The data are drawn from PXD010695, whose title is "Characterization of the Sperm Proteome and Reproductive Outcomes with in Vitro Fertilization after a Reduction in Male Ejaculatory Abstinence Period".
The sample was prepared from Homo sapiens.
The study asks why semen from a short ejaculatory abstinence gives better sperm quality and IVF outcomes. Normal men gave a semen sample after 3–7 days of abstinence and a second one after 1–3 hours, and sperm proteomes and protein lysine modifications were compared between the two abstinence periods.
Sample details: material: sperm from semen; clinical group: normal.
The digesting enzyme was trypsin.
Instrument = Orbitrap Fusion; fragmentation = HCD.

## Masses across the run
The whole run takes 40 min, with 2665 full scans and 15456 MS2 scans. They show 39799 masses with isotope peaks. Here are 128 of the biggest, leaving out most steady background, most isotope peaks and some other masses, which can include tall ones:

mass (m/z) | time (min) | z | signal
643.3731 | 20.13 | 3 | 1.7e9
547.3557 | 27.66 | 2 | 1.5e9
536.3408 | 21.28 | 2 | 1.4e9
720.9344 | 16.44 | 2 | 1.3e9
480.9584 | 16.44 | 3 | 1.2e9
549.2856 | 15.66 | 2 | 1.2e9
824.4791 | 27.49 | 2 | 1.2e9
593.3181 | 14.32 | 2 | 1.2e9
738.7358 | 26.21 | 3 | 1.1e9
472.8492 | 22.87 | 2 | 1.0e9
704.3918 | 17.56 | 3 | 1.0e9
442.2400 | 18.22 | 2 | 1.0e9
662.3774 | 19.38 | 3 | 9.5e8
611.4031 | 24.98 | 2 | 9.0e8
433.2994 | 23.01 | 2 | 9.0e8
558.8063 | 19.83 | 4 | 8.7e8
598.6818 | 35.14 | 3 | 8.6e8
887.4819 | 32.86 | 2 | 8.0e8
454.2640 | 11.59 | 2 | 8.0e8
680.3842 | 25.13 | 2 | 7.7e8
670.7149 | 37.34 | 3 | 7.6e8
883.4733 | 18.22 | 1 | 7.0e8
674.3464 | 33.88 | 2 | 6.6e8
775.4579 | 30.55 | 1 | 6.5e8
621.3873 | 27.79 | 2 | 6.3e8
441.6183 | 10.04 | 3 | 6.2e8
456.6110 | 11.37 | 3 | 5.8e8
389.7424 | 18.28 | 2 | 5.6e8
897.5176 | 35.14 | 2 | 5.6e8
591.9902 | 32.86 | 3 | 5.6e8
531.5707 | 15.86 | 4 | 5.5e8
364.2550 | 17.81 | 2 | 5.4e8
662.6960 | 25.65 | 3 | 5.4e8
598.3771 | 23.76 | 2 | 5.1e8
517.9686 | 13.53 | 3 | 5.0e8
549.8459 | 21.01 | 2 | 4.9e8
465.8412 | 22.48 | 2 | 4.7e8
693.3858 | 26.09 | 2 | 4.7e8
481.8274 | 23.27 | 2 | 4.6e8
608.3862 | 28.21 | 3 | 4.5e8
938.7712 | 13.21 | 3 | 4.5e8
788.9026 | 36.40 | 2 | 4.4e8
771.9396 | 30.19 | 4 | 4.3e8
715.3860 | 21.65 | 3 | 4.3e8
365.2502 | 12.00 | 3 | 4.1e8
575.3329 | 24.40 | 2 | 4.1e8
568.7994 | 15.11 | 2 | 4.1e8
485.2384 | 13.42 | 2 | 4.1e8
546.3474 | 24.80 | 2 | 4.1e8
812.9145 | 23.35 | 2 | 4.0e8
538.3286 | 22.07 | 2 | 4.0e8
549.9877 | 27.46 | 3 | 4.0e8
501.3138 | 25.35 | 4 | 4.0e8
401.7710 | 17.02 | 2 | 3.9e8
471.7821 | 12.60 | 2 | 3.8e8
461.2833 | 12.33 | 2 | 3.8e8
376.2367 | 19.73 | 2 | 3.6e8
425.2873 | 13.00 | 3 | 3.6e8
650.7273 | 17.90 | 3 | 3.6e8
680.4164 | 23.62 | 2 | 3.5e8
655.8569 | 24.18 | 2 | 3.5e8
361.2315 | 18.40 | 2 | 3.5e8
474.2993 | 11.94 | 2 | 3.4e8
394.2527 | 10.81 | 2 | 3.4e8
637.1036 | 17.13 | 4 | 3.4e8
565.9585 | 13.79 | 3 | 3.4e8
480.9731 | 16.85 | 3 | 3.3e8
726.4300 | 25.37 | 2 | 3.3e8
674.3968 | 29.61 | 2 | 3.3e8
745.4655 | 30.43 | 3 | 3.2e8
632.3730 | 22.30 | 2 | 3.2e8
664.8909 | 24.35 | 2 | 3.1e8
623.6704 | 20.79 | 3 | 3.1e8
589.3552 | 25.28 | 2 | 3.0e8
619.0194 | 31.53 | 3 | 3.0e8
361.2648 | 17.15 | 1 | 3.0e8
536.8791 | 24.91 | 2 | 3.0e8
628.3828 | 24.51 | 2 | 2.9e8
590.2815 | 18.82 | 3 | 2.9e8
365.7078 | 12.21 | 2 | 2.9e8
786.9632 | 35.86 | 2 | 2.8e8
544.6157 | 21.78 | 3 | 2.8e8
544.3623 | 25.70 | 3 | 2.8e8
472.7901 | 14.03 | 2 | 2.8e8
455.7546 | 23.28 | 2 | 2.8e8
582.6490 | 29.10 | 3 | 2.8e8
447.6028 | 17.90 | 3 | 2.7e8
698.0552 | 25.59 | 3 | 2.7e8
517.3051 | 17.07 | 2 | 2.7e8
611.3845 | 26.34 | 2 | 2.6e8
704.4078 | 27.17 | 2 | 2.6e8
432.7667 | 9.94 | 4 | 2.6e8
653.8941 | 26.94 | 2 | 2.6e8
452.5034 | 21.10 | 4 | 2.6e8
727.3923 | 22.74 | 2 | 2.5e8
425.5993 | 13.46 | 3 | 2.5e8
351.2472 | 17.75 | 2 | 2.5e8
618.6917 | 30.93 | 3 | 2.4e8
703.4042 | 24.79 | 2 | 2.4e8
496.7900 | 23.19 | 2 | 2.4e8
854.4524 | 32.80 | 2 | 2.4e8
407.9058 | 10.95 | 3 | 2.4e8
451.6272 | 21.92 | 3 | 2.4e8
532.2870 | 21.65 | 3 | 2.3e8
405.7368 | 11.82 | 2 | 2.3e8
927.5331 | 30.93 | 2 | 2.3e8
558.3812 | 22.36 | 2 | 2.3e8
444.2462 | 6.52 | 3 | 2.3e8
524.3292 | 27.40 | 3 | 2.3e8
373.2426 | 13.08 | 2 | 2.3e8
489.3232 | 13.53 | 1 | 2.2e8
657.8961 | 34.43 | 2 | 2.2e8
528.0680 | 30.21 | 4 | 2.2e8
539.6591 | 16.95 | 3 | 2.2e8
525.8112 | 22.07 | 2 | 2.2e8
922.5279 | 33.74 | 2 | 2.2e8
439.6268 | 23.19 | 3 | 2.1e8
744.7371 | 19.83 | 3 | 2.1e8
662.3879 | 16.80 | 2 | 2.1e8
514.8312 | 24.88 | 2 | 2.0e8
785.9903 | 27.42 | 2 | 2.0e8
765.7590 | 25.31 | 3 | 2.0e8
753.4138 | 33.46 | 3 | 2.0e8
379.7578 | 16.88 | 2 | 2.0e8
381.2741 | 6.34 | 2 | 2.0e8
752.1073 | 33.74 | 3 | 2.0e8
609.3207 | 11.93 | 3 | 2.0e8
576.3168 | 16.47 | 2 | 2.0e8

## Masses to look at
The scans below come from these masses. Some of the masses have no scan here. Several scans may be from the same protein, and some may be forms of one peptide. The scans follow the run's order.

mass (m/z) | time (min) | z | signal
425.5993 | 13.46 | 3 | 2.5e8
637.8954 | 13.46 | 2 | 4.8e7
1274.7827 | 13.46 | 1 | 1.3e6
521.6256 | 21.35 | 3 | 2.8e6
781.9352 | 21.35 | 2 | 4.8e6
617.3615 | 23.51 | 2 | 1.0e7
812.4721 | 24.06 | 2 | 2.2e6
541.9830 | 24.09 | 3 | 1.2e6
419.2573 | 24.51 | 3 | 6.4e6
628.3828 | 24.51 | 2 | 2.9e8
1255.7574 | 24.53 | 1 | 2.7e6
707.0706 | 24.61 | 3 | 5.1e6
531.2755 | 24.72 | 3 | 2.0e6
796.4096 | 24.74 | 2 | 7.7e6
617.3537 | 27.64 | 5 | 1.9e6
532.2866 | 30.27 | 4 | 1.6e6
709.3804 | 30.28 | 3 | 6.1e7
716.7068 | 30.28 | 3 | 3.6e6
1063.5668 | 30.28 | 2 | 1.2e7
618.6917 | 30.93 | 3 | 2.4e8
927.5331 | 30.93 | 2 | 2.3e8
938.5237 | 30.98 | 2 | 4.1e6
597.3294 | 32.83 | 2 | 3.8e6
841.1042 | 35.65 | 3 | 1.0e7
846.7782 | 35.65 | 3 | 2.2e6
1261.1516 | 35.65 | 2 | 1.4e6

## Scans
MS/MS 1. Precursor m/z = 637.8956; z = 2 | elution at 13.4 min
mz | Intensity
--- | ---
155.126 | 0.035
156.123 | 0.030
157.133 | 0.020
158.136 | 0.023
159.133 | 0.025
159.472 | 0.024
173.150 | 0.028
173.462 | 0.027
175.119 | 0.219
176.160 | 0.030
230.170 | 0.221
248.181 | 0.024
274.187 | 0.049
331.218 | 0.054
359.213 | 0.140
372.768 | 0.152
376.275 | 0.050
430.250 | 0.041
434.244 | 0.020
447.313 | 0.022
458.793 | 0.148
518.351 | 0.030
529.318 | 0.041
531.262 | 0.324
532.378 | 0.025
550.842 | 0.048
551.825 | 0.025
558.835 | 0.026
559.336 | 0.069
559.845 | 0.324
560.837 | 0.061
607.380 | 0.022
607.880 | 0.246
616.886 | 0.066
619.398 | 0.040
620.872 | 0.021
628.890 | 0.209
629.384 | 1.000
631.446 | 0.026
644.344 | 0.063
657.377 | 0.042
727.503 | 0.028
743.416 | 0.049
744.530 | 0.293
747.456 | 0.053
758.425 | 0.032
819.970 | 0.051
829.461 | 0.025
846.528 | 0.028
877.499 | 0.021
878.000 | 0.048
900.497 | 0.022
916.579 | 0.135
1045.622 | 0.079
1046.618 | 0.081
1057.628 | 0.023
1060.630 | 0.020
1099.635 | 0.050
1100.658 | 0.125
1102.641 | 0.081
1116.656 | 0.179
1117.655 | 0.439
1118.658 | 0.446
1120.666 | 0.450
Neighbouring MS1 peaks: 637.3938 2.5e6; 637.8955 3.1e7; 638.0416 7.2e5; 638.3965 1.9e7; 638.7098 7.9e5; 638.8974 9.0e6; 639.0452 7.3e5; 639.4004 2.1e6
Top candidate: [TMT6plex]-EGDIVK[TMT6plex]R
Conf.: 0.98
From: ATP synthase F(1) complex subunit alpha, mitochondrial (ATP5F1A, P25705)
Identified fragments: 175.119: y1; 230.170: intact tag; 331.218: a1; 359.213: b1; 372.768: y4++; 458.793: y6++; 531.262: b3; 532.378: y2; 550.842: b6++; 628.890: parent-H2O++; 629.384: parent-NH3++; 631.446: y3; 644.344: b4; 727.503: y4-NH3; 743.416: b5; 744.530: y4; 916.579: y6
Likely interfering peptide: [TMT6plex]-EAVQTAAK[TMT6plex] (2+), giving 376.275: y1; 430.250: b2; 447.313: y2; 518.351: y3; 529.318: b3; 619.398: y4; 657.377: b4; 747.456: y5; 758.425: b5; 829.461: b6; 846.528: y6; 900.497: b7

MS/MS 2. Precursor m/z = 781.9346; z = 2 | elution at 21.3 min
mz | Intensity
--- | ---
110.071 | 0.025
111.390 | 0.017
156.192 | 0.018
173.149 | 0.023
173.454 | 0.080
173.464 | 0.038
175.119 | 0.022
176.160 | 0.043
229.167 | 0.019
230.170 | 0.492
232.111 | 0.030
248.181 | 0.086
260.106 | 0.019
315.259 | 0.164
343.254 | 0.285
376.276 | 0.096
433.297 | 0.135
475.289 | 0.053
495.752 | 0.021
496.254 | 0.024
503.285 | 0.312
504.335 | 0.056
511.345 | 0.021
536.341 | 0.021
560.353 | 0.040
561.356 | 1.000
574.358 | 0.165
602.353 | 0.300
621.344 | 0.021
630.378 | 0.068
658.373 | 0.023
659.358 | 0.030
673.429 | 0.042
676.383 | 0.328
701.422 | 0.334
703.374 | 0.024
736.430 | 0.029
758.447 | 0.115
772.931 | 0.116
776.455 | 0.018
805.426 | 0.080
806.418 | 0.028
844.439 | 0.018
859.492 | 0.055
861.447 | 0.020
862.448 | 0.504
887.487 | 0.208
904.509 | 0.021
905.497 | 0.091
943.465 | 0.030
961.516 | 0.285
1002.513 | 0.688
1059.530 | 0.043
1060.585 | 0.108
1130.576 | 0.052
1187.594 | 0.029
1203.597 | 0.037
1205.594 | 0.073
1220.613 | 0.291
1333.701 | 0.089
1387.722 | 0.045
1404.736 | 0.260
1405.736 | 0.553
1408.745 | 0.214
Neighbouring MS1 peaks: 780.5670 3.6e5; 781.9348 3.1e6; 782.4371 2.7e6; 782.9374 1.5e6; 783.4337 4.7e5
Top candidate: [TMT6plex]-IC[Carbamidomethyl]VVGEN[Deamidated]GAGK[TMT6plex]
Conf.: 0.99
From: ATP-binding cassette sub-family F member 3 (ABCF3, Q9NUQ8)
Identified fragments: 230.170: intact tag; 232.111: int(C[Carbamidomethyl]V-CO); 260.106: int(C[Carbamidomethyl]V); 315.259: a1; 343.254: b1; 376.276: y1; 433.297: y2; 475.289: a2; 503.285: b2; 504.335: y3; 561.356: y4; 574.358: a3; 602.353: b3; 659.358: y5-NH3; 673.429: a4; 676.383: y5; 701.422: b4; 758.447: b5; 772.931: parent-H2O++; 805.426: y6; 844.439: y7-H2O; 859.492: a6; 862.448: y7; 887.487: b6; 961.516: y8; 1002.513: b7; 1059.530: b8; 1060.585: y9; 1130.576: b9; 1187.594: b10; 1203.597: y10-NH3; 1220.613: y10

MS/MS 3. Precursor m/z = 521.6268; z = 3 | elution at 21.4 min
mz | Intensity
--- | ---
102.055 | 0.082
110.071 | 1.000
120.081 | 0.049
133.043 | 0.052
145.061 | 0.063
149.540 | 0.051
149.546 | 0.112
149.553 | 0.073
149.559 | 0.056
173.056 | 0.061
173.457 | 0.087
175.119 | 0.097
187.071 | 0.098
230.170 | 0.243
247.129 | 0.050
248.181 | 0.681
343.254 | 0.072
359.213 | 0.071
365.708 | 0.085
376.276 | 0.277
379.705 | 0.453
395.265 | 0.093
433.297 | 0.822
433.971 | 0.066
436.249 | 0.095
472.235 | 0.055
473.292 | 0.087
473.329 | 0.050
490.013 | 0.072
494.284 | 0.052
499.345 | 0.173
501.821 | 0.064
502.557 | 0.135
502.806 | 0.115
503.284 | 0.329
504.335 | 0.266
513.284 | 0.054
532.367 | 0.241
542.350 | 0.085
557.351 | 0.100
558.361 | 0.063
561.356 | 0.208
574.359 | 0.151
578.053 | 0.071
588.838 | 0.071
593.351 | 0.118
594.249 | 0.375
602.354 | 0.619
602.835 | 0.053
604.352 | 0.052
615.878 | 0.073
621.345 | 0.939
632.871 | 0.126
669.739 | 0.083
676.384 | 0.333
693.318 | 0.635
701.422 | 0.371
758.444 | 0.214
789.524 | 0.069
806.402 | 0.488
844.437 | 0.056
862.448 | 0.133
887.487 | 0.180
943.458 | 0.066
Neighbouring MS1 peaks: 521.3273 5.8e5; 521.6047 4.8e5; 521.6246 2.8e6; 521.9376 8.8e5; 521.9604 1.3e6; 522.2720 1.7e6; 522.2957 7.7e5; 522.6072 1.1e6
The same neutral mass as scan 2, at another charge and at about the same time. Shared peaks include scan 2's b5, b6, y1, y2, y3, y4, y5 and y7.
Top candidate: [TMT6plex]-IC[Carbamidomethyl]VVGEN[Deamidated]GAGK[TMT6plex]
Conf.: 0.99
From: ATP-binding cassette sub-family F member 3 (ABCF3, Q9NUQ8)
Identified fragments: 102.055: imm. E; 133.043: imm. C(cam); 230.170: intact tag; 343.254: b1; 376.276: y1; 433.297: y2; 503.284: b2; 504.335: y3; 561.356: y4; 574.359: a3; 602.354: b3; 676.384: y5; 701.422: b4; 758.444: b5; 844.437: y7-H2O; 862.448: y7; 887.487: b6

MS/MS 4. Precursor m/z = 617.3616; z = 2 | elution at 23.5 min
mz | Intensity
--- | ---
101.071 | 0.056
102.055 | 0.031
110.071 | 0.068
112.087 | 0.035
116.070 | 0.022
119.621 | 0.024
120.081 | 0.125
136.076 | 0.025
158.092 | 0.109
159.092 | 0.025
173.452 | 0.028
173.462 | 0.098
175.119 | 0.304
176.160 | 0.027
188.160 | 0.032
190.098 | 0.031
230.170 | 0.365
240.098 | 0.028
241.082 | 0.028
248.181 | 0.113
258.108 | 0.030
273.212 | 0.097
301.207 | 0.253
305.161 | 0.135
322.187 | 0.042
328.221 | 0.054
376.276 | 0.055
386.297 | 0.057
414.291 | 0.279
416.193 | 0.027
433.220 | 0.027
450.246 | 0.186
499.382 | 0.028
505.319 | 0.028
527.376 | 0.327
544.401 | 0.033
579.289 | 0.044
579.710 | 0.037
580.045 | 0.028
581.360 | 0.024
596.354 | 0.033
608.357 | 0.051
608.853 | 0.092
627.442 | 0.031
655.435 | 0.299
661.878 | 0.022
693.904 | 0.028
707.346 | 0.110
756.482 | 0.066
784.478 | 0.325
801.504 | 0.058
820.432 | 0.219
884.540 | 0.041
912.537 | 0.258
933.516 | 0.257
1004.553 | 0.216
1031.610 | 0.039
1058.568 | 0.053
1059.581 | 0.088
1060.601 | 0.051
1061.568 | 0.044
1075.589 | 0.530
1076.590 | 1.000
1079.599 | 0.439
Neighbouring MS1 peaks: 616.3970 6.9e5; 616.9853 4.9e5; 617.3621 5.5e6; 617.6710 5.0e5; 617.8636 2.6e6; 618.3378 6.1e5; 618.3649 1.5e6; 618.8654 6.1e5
Top candidate: [TMT6plex]-ALLQEQFR
Conf.: 0.99
From: ATP-binding cassette sub-family F member 3 (ABCF3, Q9NUQ8)
Identified fragments: 101.071: imm. Q; 102.055: imm. E; 112.087: imm. R-NH3; 120.081: imm. F; 158.092: y1-NH3; 175.119: y1; 230.170: intact tag; 240.098: int(QE-H2O); 258.108: int(QE); 273.212: a1; 301.207: b1; 305.161: y2-NH3; 322.187: y2; 386.297: a2; 414.291: b2; 433.220: y3-NH3; 450.246: y3; 499.382: a3; 527.376: b3; 579.289: y4; 608.357: parent-H2O++; 608.853: parent-NH3++; 627.442: a4; 655.435: b4; 707.346: y5; 756.482: a5; 784.478: b5; 820.432: y6; 884.540: a6; 912.537: b6; 933.516: y7

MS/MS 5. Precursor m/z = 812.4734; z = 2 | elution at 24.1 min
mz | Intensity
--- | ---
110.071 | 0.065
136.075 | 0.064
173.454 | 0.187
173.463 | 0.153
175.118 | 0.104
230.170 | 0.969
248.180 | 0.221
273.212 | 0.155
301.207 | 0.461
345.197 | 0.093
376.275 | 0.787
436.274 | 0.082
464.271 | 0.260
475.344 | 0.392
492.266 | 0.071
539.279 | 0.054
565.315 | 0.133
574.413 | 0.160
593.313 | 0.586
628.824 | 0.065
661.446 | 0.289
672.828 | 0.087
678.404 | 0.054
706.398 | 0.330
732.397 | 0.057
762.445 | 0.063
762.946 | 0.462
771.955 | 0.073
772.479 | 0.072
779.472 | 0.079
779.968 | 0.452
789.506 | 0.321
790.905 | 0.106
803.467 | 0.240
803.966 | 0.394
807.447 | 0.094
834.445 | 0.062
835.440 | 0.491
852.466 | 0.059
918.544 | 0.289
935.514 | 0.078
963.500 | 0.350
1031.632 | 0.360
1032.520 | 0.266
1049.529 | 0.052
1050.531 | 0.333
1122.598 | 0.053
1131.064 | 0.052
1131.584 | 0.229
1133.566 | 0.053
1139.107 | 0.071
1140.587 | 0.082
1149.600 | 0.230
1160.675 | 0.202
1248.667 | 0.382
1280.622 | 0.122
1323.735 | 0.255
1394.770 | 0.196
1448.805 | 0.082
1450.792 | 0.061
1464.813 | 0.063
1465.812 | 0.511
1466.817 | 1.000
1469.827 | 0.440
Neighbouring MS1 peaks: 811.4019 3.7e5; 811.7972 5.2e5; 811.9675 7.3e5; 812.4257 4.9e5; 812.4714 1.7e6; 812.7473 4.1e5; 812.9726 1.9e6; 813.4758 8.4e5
Top candidate: [TMT6plex]-AYELEQSVVK[TMT6plex]
Conf.: 0.99
From: Phosphorylase b kinase regulatory subunit alpha, skeletal muscle isoform (PHKA1, P46020)
Identified fragments: 136.075: imm. Y; 230.170: intact tag; 273.212: a1; 301.207: b1; 376.275: y1; 436.274: a2; 464.271: b2; 475.344: y2; 565.315: a3; 574.413: y3; 593.313: b3; 661.446: y4; 678.404: a4; 706.398: b4; 772.479: y5-NH3; 789.506: y5; 803.467: parent-H2O++; 803.966: parent-NH3++; 807.447: a5; 835.440: b5; 918.544: y6; 963.500: b6; 1031.632: y7; 1032.520: b7-H2O; 1050.531: b7; 1131.584: b8-H2O; 1149.600: b8; 1160.675: y8; 1248.667: b9; 1323.735: y9

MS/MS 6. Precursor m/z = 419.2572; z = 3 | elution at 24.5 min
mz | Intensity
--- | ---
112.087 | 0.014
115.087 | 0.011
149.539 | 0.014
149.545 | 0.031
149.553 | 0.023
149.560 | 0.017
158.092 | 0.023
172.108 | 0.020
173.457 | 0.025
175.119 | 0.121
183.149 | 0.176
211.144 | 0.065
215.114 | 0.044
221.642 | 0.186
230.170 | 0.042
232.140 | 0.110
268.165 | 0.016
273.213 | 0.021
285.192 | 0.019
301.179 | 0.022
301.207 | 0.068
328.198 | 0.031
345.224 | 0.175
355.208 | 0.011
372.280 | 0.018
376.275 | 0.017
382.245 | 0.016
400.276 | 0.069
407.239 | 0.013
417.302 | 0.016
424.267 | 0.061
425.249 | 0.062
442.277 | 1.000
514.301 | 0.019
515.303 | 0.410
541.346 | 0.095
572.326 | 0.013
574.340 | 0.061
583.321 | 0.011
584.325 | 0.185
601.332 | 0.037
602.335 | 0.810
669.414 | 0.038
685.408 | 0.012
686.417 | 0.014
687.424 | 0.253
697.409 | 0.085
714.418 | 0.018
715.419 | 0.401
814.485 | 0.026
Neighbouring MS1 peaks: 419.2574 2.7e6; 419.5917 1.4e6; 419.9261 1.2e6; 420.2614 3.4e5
Top candidate: [TMT6plex]-AVDSLVPIGR
Conf.: 0.99
From: ATP synthase F(1) complex subunit alpha, mitochondrial (ATP5F1A, P25705)
Identified fragments: 112.087: imm. R-NH3; 158.092: y1-NH3; 175.119: y1; 183.149: int(PI-CO); 211.144: int(PI); 215.114: y2-NH3; 221.642: y4++; 230.170: intact tag; 232.140: y2; 268.165: int(PIG); 273.213: a1; 301.207: b1; 328.198: y3-NH3; 345.224: y3; 372.280: a2; 400.276: b2; 424.267: y4-H2O; 425.249: y4-NH3; 442.277: y4; 515.303: b3; 541.346: y5; 574.340: a4; 584.325: b4-H2O; 602.335: b4; 687.424: a5; 697.409: b5-H2O; 715.419: b5; 814.485: b6

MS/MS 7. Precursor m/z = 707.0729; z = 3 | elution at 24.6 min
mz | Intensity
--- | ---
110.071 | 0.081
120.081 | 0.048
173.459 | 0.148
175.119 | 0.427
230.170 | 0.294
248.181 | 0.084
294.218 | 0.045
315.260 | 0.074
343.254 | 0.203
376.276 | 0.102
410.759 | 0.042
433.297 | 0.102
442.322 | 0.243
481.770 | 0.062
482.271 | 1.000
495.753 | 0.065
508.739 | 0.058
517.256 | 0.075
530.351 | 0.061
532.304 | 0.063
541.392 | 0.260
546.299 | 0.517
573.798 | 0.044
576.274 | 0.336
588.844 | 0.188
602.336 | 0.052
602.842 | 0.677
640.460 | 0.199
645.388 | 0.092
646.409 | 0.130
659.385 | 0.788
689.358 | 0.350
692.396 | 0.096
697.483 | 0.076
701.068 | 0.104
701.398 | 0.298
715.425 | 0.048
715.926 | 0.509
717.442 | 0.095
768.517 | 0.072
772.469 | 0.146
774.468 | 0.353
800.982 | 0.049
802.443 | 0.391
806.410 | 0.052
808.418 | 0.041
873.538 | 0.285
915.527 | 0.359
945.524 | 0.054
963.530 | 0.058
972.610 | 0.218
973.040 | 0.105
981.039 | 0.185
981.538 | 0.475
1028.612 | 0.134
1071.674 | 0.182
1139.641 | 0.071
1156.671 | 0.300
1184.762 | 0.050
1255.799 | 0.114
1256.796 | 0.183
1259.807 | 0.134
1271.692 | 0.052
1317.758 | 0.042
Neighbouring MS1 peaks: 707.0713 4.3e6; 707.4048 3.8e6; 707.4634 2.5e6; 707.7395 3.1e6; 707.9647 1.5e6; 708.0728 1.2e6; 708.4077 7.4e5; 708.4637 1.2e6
Top candidate: [TMT6plex]-K[TMT6plex]C[Carbamidomethyl]TDQLLLLGQTDR
Conf.: 0.99
From: WD repeat-containing protein 11 (WDR11, Q9BZH6)
Identified fragments: 175.119: y1; 230.170: intact tag; 294.218: b1++; 482.271: b4++; 546.299: b5++; 576.274: y5; 602.842: b6++; 659.385: b7++; 689.358: y6; 701.068: parent-H2O+++; 701.398: parent-NH3+++; 715.926: b8++; 772.469: b9++; 800.982: b10++; 802.443: y7; 915.527: y8; 945.524: b4-H2O; 963.530: b4; 973.040: b13++; 1028.612: y9; 1139.641: y10-NH3; 1156.671: y10; 1271.692: y11; 1317.758: b7
Likely interfering peptide: [TMT6plex]-LVVVGAGGVGK[TMT6plex] (2+), giving 376.276: y1; 433.297: y2; 442.322: b2; 541.392: b3; 640.460: b4; 646.409: y5; 697.483: b5; 717.442: y6; 768.517: b6; 774.468: y7; 873.538: y8; 972.610: y9; 1071.674: y10

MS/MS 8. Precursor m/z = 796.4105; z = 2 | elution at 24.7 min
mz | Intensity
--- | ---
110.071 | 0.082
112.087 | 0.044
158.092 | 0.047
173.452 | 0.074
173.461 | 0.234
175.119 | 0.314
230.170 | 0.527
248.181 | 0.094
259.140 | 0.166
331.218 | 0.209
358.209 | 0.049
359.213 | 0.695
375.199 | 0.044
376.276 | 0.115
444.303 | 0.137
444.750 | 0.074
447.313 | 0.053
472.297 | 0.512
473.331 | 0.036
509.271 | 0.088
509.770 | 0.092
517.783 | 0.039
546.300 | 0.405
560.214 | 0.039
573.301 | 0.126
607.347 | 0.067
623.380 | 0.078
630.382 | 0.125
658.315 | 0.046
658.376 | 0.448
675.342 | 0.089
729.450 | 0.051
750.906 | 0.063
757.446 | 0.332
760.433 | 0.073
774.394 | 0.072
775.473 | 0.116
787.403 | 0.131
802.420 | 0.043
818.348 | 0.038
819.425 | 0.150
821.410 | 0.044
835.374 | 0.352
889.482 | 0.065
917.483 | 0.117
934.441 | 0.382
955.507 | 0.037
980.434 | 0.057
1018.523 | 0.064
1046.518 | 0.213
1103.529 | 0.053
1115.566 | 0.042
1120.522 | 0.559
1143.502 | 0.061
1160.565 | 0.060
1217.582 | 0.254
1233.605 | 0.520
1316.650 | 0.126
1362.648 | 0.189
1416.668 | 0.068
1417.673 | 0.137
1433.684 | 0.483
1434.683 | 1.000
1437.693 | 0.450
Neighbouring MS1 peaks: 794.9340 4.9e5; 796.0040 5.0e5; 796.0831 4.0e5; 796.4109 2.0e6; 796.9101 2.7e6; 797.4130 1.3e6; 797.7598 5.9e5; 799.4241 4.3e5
Top candidate: [TMT6plex]-ELWVC[Carbamidomethyl]EGGGVTR
Conf.: 0.99
From: ATP-binding cassette sub-family F member 3 (ABCF3, Q9NUQ8)
Identified fragments: 112.087: imm. R-NH3; 158.092: y1-NH3; 175.119: y1; 230.170: intact tag; 259.140: y2-NH3; 331.218: a1; 358.209: y3-NH3; 359.213: b1; 444.303: a2; 472.297: b2; 546.300: y6; 630.382: a3; 658.315: y7-NH3; 658.376: b3; 675.342: y7; 729.450: a4; 757.446: b4; 787.403: parent-H2O++; 818.348: y8-NH3; 835.374: y8; 889.482: a5; 917.483: b5; 934.441: y9; 1018.523: a6; 1046.518: b6; 1103.529: b7; 1120.522: y10; 1160.565: b8; 1217.582: b9; 1233.605: y11; 1316.650: b10

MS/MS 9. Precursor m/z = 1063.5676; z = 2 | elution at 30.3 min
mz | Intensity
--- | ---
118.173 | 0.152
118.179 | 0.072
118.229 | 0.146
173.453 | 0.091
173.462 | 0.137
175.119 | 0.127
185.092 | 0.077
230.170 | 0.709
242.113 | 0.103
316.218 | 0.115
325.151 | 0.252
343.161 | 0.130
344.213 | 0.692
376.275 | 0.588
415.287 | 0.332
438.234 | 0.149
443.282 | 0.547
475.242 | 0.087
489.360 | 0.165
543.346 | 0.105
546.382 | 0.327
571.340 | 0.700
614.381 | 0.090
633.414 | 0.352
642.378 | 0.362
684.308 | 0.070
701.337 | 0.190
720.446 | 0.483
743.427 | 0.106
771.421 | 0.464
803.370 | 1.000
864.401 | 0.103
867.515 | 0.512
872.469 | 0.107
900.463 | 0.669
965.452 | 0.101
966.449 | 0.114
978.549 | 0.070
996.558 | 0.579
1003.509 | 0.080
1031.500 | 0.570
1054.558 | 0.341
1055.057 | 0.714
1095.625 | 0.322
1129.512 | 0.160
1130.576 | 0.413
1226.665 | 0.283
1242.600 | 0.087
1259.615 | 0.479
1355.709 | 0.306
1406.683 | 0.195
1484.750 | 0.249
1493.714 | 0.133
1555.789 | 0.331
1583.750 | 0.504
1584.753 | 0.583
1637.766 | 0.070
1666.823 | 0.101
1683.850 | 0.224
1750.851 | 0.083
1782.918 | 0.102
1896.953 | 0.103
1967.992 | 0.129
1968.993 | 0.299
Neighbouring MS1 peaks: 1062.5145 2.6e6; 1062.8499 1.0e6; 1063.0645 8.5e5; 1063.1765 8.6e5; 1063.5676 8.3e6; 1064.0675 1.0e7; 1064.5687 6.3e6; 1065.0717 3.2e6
Top candidate: [TMT6plex]-NVQAEEMVEFSSGLK[TMT6plex]
Conf.: 0.99
From: ATP synthase F(1) complex subunit alpha, mitochondrial (ATP5F1A, P25705)
Identified fragments: 230.170: intact tag; 316.218: a1; 344.213: b1; 376.275: y1; 415.287: a2; 443.282: b2; 489.360: y2; 543.346: a3; 546.382: y3; 571.340: b3; 614.381: a4; 633.414: y4; 642.378: b4; 720.446: y5; 743.427: a5; 771.421: b5; 867.515: y6; 872.469: a6; 900.463: b6; 978.549: y7-H2O; 996.558: y7; 1003.509: a7; 1031.500: b7; 1054.558: parent-H2O++; 1055.057: parent-NH3++; 1095.625: y8; 1130.576: b8; 1226.665: y9; 1242.600: b9-NH3; 1259.615: b9; 1355.709: y10; 1406.683: b10; 1484.750: y11; 1493.714: b11; 1555.789: y12; 1637.766: b13; 1666.823: y13-NH3; 1683.850: y13; 1750.851: b14; 1782.918: y14

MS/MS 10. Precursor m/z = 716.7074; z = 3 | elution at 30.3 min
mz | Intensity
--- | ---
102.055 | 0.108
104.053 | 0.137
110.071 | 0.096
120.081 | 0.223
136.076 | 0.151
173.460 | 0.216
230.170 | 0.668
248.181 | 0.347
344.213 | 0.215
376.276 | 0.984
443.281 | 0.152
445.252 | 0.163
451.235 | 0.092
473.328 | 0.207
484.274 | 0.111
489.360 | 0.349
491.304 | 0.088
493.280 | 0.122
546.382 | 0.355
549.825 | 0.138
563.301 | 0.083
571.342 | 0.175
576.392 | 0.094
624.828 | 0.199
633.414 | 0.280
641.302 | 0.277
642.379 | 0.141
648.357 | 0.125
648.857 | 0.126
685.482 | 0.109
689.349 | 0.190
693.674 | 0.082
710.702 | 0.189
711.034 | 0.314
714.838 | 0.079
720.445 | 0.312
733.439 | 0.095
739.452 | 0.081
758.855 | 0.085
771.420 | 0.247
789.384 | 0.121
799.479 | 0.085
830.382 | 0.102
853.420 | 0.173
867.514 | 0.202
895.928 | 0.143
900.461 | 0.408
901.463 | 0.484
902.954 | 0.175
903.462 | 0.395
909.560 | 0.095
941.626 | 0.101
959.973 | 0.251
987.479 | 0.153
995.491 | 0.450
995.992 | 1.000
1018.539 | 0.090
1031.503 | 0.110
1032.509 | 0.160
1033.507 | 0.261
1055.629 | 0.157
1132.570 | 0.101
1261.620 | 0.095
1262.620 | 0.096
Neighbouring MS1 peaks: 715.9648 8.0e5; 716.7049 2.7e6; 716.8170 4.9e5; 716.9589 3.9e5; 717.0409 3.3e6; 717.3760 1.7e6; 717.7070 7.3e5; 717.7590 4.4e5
Against scan 9, the neutral mass is about 21.98 Da heavier. The peaks in common include scan 9's b6, b7, y1, y2, y3, y4, y5 and y6. Shifted by that mass: that scan's y7 to 1018.539.
Top candidate: [TMT6plex]-NVQAEEMVEFSSGLK[TMT6plex] + a sodium ion in place of a proton (+21.982 Da) (site open)
Conf.: 0.90
From: ATP synthase F(1) complex subunit alpha, mitochondrial (ATP5F1A, P25705)
Identified fragments: 102.055: imm. E; 104.053: imm. M; 120.081: imm. F; 230.170: intact tag; 344.213: b1; 376.276: y1; 443.281: b2; 489.360: y2; 546.382: y3; 571.342: b3; 624.828: y9++; 633.414: y4; 642.379: b4; 689.349: y10++; 710.702: parent-H2O+++; 711.034: parent-NH3+++; 720.445: y5; 771.420: b5; 789.384: y12++; 853.420: y13++; 867.514: y6; 900.461: b6; 902.954: y14++; 1018.539: y7; 1031.503: b7

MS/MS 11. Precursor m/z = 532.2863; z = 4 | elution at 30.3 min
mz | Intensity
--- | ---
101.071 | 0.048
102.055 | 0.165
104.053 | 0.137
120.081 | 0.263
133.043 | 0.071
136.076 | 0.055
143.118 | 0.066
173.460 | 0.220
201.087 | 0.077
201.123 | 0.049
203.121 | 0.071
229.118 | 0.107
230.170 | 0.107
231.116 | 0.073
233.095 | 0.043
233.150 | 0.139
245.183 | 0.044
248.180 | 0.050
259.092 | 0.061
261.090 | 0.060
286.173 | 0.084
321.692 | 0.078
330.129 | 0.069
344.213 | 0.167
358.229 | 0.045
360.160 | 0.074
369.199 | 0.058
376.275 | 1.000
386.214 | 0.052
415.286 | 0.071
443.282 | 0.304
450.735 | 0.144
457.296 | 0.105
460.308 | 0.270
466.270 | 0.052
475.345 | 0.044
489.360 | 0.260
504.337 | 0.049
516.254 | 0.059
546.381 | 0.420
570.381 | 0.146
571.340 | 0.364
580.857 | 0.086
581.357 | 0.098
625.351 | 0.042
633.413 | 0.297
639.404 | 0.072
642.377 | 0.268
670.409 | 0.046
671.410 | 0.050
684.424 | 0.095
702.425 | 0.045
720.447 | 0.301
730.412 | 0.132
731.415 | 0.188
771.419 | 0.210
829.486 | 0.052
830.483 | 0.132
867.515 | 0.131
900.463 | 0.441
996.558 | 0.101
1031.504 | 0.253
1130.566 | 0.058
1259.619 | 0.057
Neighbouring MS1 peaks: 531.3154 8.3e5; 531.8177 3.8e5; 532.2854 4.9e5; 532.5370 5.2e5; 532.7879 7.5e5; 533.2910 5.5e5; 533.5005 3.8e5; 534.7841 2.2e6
The same neutral mass as scan 9, at another charge and at about the same time. Shared peaks include scan 9's b9, y1, y2, y3, y4, y5, y6 and y7.
Top candidate: [TMT6plex]-NVQAEEMVEFSSGLK[TMT6plex]
Conf.: 0.99
From: ATP synthase F(1) complex subunit alpha, mitochondrial (ATP5F1A, P25705)
Identified fragments: 101.071: imm. Q; 102.055: imm. E; 104.053: imm. M; 120.081: imm. F; 201.087: int(AE); 201.123: int(VE-CO); 203.121: int(MV-CO); 229.118: int(VE); 230.170: intact tag; 231.116: int(MV); 233.095: int(EM-CO); 245.183: y2++; 259.092: int(EE); 261.090: int(EM); 330.129: int(AEE); 344.213: b1; 360.160: int(EMV); 376.275: y1; 415.286: a2; 443.282: b2; 489.360: y2; 546.381: y3; 571.340: b3; 625.351: b4-NH3; 633.413: y4; 642.377: b4; 720.447: y5; 771.419: b5; 867.515: y6; 900.463: b6; 996.558: y7; 1031.504: b7; 1130.566: b8; 1259.619: b9

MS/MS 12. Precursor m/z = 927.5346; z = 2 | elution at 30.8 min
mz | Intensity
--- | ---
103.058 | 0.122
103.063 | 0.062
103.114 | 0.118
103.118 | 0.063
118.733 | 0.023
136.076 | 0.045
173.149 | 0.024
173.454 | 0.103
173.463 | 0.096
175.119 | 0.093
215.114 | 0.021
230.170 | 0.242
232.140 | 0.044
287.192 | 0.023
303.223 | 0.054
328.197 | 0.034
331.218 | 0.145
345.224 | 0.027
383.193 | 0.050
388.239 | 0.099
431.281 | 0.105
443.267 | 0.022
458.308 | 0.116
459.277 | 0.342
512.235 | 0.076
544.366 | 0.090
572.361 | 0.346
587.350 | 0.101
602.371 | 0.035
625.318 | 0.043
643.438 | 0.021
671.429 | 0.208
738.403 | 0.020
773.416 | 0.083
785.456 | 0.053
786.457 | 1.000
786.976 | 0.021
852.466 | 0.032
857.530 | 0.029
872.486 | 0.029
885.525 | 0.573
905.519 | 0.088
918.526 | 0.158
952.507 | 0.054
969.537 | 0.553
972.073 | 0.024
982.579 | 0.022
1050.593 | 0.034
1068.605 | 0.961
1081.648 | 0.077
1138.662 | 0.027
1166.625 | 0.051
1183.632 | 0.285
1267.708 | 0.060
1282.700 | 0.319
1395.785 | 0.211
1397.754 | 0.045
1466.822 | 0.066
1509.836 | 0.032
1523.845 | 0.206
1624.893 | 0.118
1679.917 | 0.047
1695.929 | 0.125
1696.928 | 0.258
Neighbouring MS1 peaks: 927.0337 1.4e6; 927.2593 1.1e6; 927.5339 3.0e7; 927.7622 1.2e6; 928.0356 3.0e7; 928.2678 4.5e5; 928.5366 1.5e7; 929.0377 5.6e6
Top candidate: [TMT6plex]-TGAIVDVPVGEELLGR
Conf.: 0.99
From: ATP synthase F(1) complex subunit alpha, mitochondrial (ATP5F1A, P25705)
Identified fragments: 175.119: y1; 215.114: y2-NH3; 230.170: intact tag; 232.140: y2; 303.223: a1; 328.197: y3-NH3; 331.218: b1; 345.224: y3; 383.193: int(PVGE); 388.239: b2; 431.281: a3; 458.308: y4; 459.277: b3; 512.235: int(PVGEE); 544.366: a4; 572.361: b4; 587.350: y5; 625.318: int(PVGEEL); 643.438: a5; 671.429: b5; 773.416: y7; 786.457: b6; 857.530: a7; 872.486: y8; 885.525: b7; 918.526: parent-H2O++; 952.507: y9-NH3; 969.537: y9; 982.579: b8; 1050.593: y10-H2O; 1068.605: y10; 1081.648: b9; 1138.662: b10; 1183.632: y11; 1267.708: b11; 1282.700: y12; 1395.785: y13; 1466.822: y14; 1509.836: b13; 1523.845: y15

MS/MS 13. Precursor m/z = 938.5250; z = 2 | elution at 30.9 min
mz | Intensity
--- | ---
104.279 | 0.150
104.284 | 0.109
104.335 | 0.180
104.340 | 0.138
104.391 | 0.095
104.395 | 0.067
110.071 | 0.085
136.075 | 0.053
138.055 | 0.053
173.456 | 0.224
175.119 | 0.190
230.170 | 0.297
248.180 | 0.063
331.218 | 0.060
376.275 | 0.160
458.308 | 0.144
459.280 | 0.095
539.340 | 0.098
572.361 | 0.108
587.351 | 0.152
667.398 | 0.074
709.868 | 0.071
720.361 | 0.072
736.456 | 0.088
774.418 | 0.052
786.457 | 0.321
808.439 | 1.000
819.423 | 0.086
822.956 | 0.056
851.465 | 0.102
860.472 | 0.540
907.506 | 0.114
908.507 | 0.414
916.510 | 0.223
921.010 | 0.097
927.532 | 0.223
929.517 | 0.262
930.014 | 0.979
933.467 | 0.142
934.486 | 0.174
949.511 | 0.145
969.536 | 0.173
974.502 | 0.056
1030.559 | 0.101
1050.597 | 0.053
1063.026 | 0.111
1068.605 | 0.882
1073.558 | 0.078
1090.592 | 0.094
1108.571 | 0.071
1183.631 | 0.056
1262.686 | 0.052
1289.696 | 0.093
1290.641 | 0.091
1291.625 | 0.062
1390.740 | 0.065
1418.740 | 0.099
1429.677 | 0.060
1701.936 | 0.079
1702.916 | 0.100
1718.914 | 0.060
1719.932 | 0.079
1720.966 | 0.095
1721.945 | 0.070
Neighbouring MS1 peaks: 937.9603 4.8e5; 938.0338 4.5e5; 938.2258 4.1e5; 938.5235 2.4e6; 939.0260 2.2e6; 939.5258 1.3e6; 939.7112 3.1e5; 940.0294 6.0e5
Against scan 12, the neutral mass is about 21.98 Da heavier. The peaks in common include scan 12's b1, b3, b4, y1, y4, y5, y9 and y10. Shifted by that mass: scan 12's b6 to 808.439, b7 to 907.506, b11 to 1289.696.
Top candidate: [TMT6plex]-TGAIVDVPVGEELLGR and a sodium ion in place of a proton (+21.982 Da), position not fixed by the fragments
Conf.: 0.90
From: ATP synthase F(1) complex subunit alpha, mitochondrial (ATP5F1A, P25705)
Identified fragments: 175.119: y1; 230.170: intact tag; 331.218: b1; 458.308: y4; 459.280: b3; 572.361: b4; 587.351: y5; 808.439: b6; 907.506: b7; 929.517: parent-H2O++; 930.014: parent-NH3++; 969.536: y9; 1050.597: y10-H2O; 1068.605: y10; 1289.696: b11; 1390.740: a12; 1418.740: b12; 1701.936: b15

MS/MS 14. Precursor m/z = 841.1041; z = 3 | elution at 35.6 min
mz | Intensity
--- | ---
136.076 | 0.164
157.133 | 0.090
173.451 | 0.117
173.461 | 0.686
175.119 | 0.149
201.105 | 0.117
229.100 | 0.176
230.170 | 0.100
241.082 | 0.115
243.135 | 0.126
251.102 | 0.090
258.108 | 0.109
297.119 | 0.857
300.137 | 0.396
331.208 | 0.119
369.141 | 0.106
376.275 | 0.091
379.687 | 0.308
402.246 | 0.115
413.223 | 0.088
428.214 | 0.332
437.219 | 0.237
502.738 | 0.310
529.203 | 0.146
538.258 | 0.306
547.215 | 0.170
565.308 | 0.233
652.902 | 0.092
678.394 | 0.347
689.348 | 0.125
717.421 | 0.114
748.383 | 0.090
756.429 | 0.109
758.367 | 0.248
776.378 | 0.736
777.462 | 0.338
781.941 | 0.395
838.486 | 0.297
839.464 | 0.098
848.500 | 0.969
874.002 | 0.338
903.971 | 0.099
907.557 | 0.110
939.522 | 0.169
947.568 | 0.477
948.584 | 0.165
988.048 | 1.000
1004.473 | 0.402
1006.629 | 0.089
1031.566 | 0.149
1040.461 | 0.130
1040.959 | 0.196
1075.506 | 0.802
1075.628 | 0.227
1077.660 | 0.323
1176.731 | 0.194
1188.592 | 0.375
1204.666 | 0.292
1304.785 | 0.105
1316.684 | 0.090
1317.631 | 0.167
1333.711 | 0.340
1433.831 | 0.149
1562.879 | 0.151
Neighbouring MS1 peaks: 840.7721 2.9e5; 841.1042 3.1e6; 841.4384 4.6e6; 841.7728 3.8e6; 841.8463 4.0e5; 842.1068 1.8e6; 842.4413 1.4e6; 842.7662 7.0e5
Top candidate: [TMT6plex]-Q[Ammonia-loss]GQYSPMAIEEQVAVIYAGVR
Conf.: 0.35
Other contenders: [TMT6plex]-QGQ[Ammonia-loss]YSPMAIEEQVAVIYAGVR - 0.35; anything else - 0.30
From: ATP synthase F(1) complex subunit alpha, mitochondrial (ATP5F1A, P25705), if the peptide is right
Identified fragments under the best match: 136.076: imm. Y; 175.119: y1; 201.105: int(PM-CO); 229.100: int(PM); 230.170: intact tag; 243.135: int(IE); 251.102: int(YS); 258.108: int(EQ); 300.137: int(PMA); 331.208: y3; 402.246: y4; 413.223: int(PMAI); 428.214: int(EQVA); 565.308: y5; 678.394: y6; 689.348: b4; 748.383: a5; 758.367: b5-H2O; 776.378: b5; 777.462: y7; 848.500: y8; 947.568: y9; 1004.473: b7; 1075.506: b8; 1075.628: y10; 1188.592: b9; 1204.666: y11; 1316.684: y12-NH3; 1317.631: b10; 1333.711: y12

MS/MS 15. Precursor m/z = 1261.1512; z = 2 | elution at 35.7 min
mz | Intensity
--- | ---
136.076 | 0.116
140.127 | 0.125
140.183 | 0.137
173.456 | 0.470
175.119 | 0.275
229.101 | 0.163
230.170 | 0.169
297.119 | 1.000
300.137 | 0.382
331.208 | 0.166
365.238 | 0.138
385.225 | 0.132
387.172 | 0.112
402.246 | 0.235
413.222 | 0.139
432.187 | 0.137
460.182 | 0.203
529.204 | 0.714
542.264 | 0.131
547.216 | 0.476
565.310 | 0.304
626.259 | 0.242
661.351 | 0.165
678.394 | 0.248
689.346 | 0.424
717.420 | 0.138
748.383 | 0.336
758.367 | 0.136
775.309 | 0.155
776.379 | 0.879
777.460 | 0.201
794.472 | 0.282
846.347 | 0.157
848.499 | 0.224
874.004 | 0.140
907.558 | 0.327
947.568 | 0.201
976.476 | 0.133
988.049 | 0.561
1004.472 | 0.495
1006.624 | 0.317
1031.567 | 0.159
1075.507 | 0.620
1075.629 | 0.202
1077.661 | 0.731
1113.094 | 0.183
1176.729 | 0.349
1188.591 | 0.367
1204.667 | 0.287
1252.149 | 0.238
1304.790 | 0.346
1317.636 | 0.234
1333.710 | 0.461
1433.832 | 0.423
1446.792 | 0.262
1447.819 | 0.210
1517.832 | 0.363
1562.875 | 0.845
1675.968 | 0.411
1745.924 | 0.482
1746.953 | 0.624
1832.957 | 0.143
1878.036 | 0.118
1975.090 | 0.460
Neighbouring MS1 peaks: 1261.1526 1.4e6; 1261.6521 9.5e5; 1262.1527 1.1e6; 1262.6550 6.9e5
Top candidate: [TMT6plex]-Q[Ammonia-loss]GQYSPMAIEEQVAVIYAGVR
Conf.: 0.40
Other contenders: [TMT6plex]-QGQ[Ammonia-loss]YSPMAIEEQVAVIYAGVR - 0.35; anything else - 0.25
From: ATP synthase F(1) complex subunit alpha, mitochondrial (ATP5F1A, P25705), if the peptide is right
Identified fragments under the best match: 136.076: imm. Y; 175.119: y1; 230.170: intact tag; 300.137: int(PMA); 331.208: y3; 387.172: int(SPMA); 402.246: y4; 413.222: int(PMAI); 542.264: int(PMAIE); 565.310: y5; 661.351: a4; 678.394: y6; 689.346: b4; 748.383: a5; 758.367: b5-H2O; 776.379: b5; 777.460: y7; 848.499: y8; 947.568: y9; 976.476: a7; 1004.472: b7; 1075.507: b8; 1075.629: y10; 1188.591: b9; 1204.667: y11; 1252.149: parent-H2O++; 1317.636: b10; 1333.710: y12; 1446.792: y13; 1517.832: y14; 1745.924: y16; 1832.957: y17

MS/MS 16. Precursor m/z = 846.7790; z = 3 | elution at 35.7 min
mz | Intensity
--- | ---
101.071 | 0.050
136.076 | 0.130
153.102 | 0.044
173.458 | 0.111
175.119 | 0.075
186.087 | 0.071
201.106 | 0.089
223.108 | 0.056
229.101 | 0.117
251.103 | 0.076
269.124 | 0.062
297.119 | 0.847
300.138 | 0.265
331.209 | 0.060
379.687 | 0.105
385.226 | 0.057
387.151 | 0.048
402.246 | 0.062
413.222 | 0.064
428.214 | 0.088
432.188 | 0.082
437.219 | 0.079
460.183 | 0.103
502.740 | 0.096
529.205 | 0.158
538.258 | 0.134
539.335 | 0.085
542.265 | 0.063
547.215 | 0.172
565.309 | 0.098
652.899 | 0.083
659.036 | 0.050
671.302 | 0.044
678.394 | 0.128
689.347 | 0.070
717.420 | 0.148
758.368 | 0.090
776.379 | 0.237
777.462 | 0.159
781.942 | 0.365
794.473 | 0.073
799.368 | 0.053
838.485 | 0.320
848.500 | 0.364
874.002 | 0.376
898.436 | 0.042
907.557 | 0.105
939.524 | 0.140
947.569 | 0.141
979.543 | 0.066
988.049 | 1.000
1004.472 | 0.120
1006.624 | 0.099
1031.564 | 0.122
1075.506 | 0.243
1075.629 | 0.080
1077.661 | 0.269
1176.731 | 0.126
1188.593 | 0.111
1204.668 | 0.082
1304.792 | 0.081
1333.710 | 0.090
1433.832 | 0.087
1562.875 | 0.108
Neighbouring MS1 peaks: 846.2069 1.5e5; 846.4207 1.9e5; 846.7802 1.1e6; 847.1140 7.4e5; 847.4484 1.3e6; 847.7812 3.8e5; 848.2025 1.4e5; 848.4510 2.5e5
Top candidate: [TMT6plex]-QGQYSPMAIEEQVAVIYAGVR
Conf.: 0.99
From: ATP synthase F(1) complex subunit alpha, mitochondrial (ATP5F1A, P25705)
Identified fragments: 101.071: imm. Q; 136.076: imm. Y; 175.119: y1; 300.138: int(PMA); 331.209: y3; 387.151: int(EEQ); 402.246: y4; 413.222: int(PMAI); 428.214: int(EQVA); 542.265: int(PMAIE); 565.309: y5; 671.302: int(PMAIEE); 678.394: y6; 689.347: b4-NH3; 776.379: b5-NH3; 777.462: y7; 848.500: y8; 947.569: y9; 1004.472: b7-NH3; 1075.506: b8-NH3; 1075.629: y10; 1188.593: b9-NH3; 1204.668: y11; 1333.710: y12

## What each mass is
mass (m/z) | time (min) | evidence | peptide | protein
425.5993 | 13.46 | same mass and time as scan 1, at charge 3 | [TMT6plex]-EGDIVK[TMT6plex]R | ATP5F1A
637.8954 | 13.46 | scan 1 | [TMT6plex]-EGDIVK[TMT6plex]R | ATP5F1A
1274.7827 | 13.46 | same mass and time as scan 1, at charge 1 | [TMT6plex]-EGDIVK[TMT6plex]R | ATP5F1A
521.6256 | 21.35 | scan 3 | [TMT6plex]-IC[Carbamidomethyl]VVGEN[Deamidated]GAGK[TMT6plex] | ABCF3
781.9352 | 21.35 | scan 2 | [TMT6plex]-IC[Carbamidomethyl]VVGEN[Deamidated]GAGK[TMT6plex] | ABCF3
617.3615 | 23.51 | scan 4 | [TMT6plex]-ALLQEQFR | ABCF3
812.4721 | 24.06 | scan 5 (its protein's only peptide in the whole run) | [TMT6plex]-AYELEQSVVK[TMT6plex] | PHKA1 (rests on one peptide)
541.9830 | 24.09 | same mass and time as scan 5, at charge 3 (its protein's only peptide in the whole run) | [TMT6plex]-AYELEQSVVK[TMT6plex] | PHKA1 (rests on one peptide)
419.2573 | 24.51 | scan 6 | [TMT6plex]-AVDSLVPIGR | ATP5F1A
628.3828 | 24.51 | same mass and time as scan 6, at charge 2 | [TMT6plex]-AVDSLVPIGR | ATP5F1A
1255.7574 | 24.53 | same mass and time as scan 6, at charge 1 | [TMT6plex]-AVDSLVPIGR | ATP5F1A
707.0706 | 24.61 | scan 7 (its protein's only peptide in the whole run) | [TMT6plex]-K[TMT6plex]C[Carbamidomethyl]TDQLLLLGQTDR | WDR11 (rests on one peptide)
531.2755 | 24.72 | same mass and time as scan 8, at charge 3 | [TMT6plex]-ELWVC[Carbamidomethyl]EGGGVTR | ABCF3
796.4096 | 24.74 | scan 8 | [TMT6plex]-ELWVC[Carbamidomethyl]EGGGVTR | ABCF3
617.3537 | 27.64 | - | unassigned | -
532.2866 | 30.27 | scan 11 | [TMT6plex]-NVQAEEMVEFSSGLK[TMT6plex] | ATP5F1A
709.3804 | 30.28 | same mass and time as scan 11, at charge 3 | [TMT6plex]-NVQAEEMVEFSSGLK[TMT6plex] | ATP5F1A
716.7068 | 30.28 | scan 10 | [TMT6plex]-NVQAEEMVEFSSGLK[TMT6plex] with a sodium ion in place of a proton (+21.982 Da); the site is not settled | ATP5F1A
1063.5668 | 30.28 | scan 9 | [TMT6plex]-NVQAEEMVEFSSGLK[TMT6plex] | ATP5F1A
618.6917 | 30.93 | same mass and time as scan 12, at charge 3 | [TMT6plex]-TGAIVDVPVGEELLGR | ATP5F1A
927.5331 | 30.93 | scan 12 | [TMT6plex]-TGAIVDVPVGEELLGR | ATP5F1A
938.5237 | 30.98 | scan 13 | [TMT6plex]-TGAIVDVPVGEELLGR plus a sodium ion in place of a proton (+21.982 Da), site not determined | ATP5F1A
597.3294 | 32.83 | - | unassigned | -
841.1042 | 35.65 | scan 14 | [TMT6plex]-Q[Ammonia-loss]GQYSPMAIEEQVAVIYAGVR (only a guess) | ATP5F1A, if the peptide is right
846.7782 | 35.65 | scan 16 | [TMT6plex]-QGQYSPMAIEEQVAVIYAGVR | ATP5F1A
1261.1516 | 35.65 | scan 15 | [TMT6plex]-Q[Ammonia-loss]GQYSPMAIEEQVAVIYAGVR (only a guess) | ATP5F1A, if the peptide is right

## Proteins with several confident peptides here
- Scans 1, 6, 9, 10, 11, 12, 13 and 16: 5 peptides of ATP synthase F(1) complex subunit alpha, mitochondrial (ATP5F1A, P25705). These scans cover residues 89-103, 127-149, 195-204 and 473-493 of its 553 residues. Scans 14 and 15 may belong here too.
- Scans 2, 3, 4 and 8: 3 peptides of ATP-binding cassette sub-family F member 3 (ABCF3, Q9NUQ8). These scans cover residues 521-531, 676-687 and 697-704 of its 709 residues.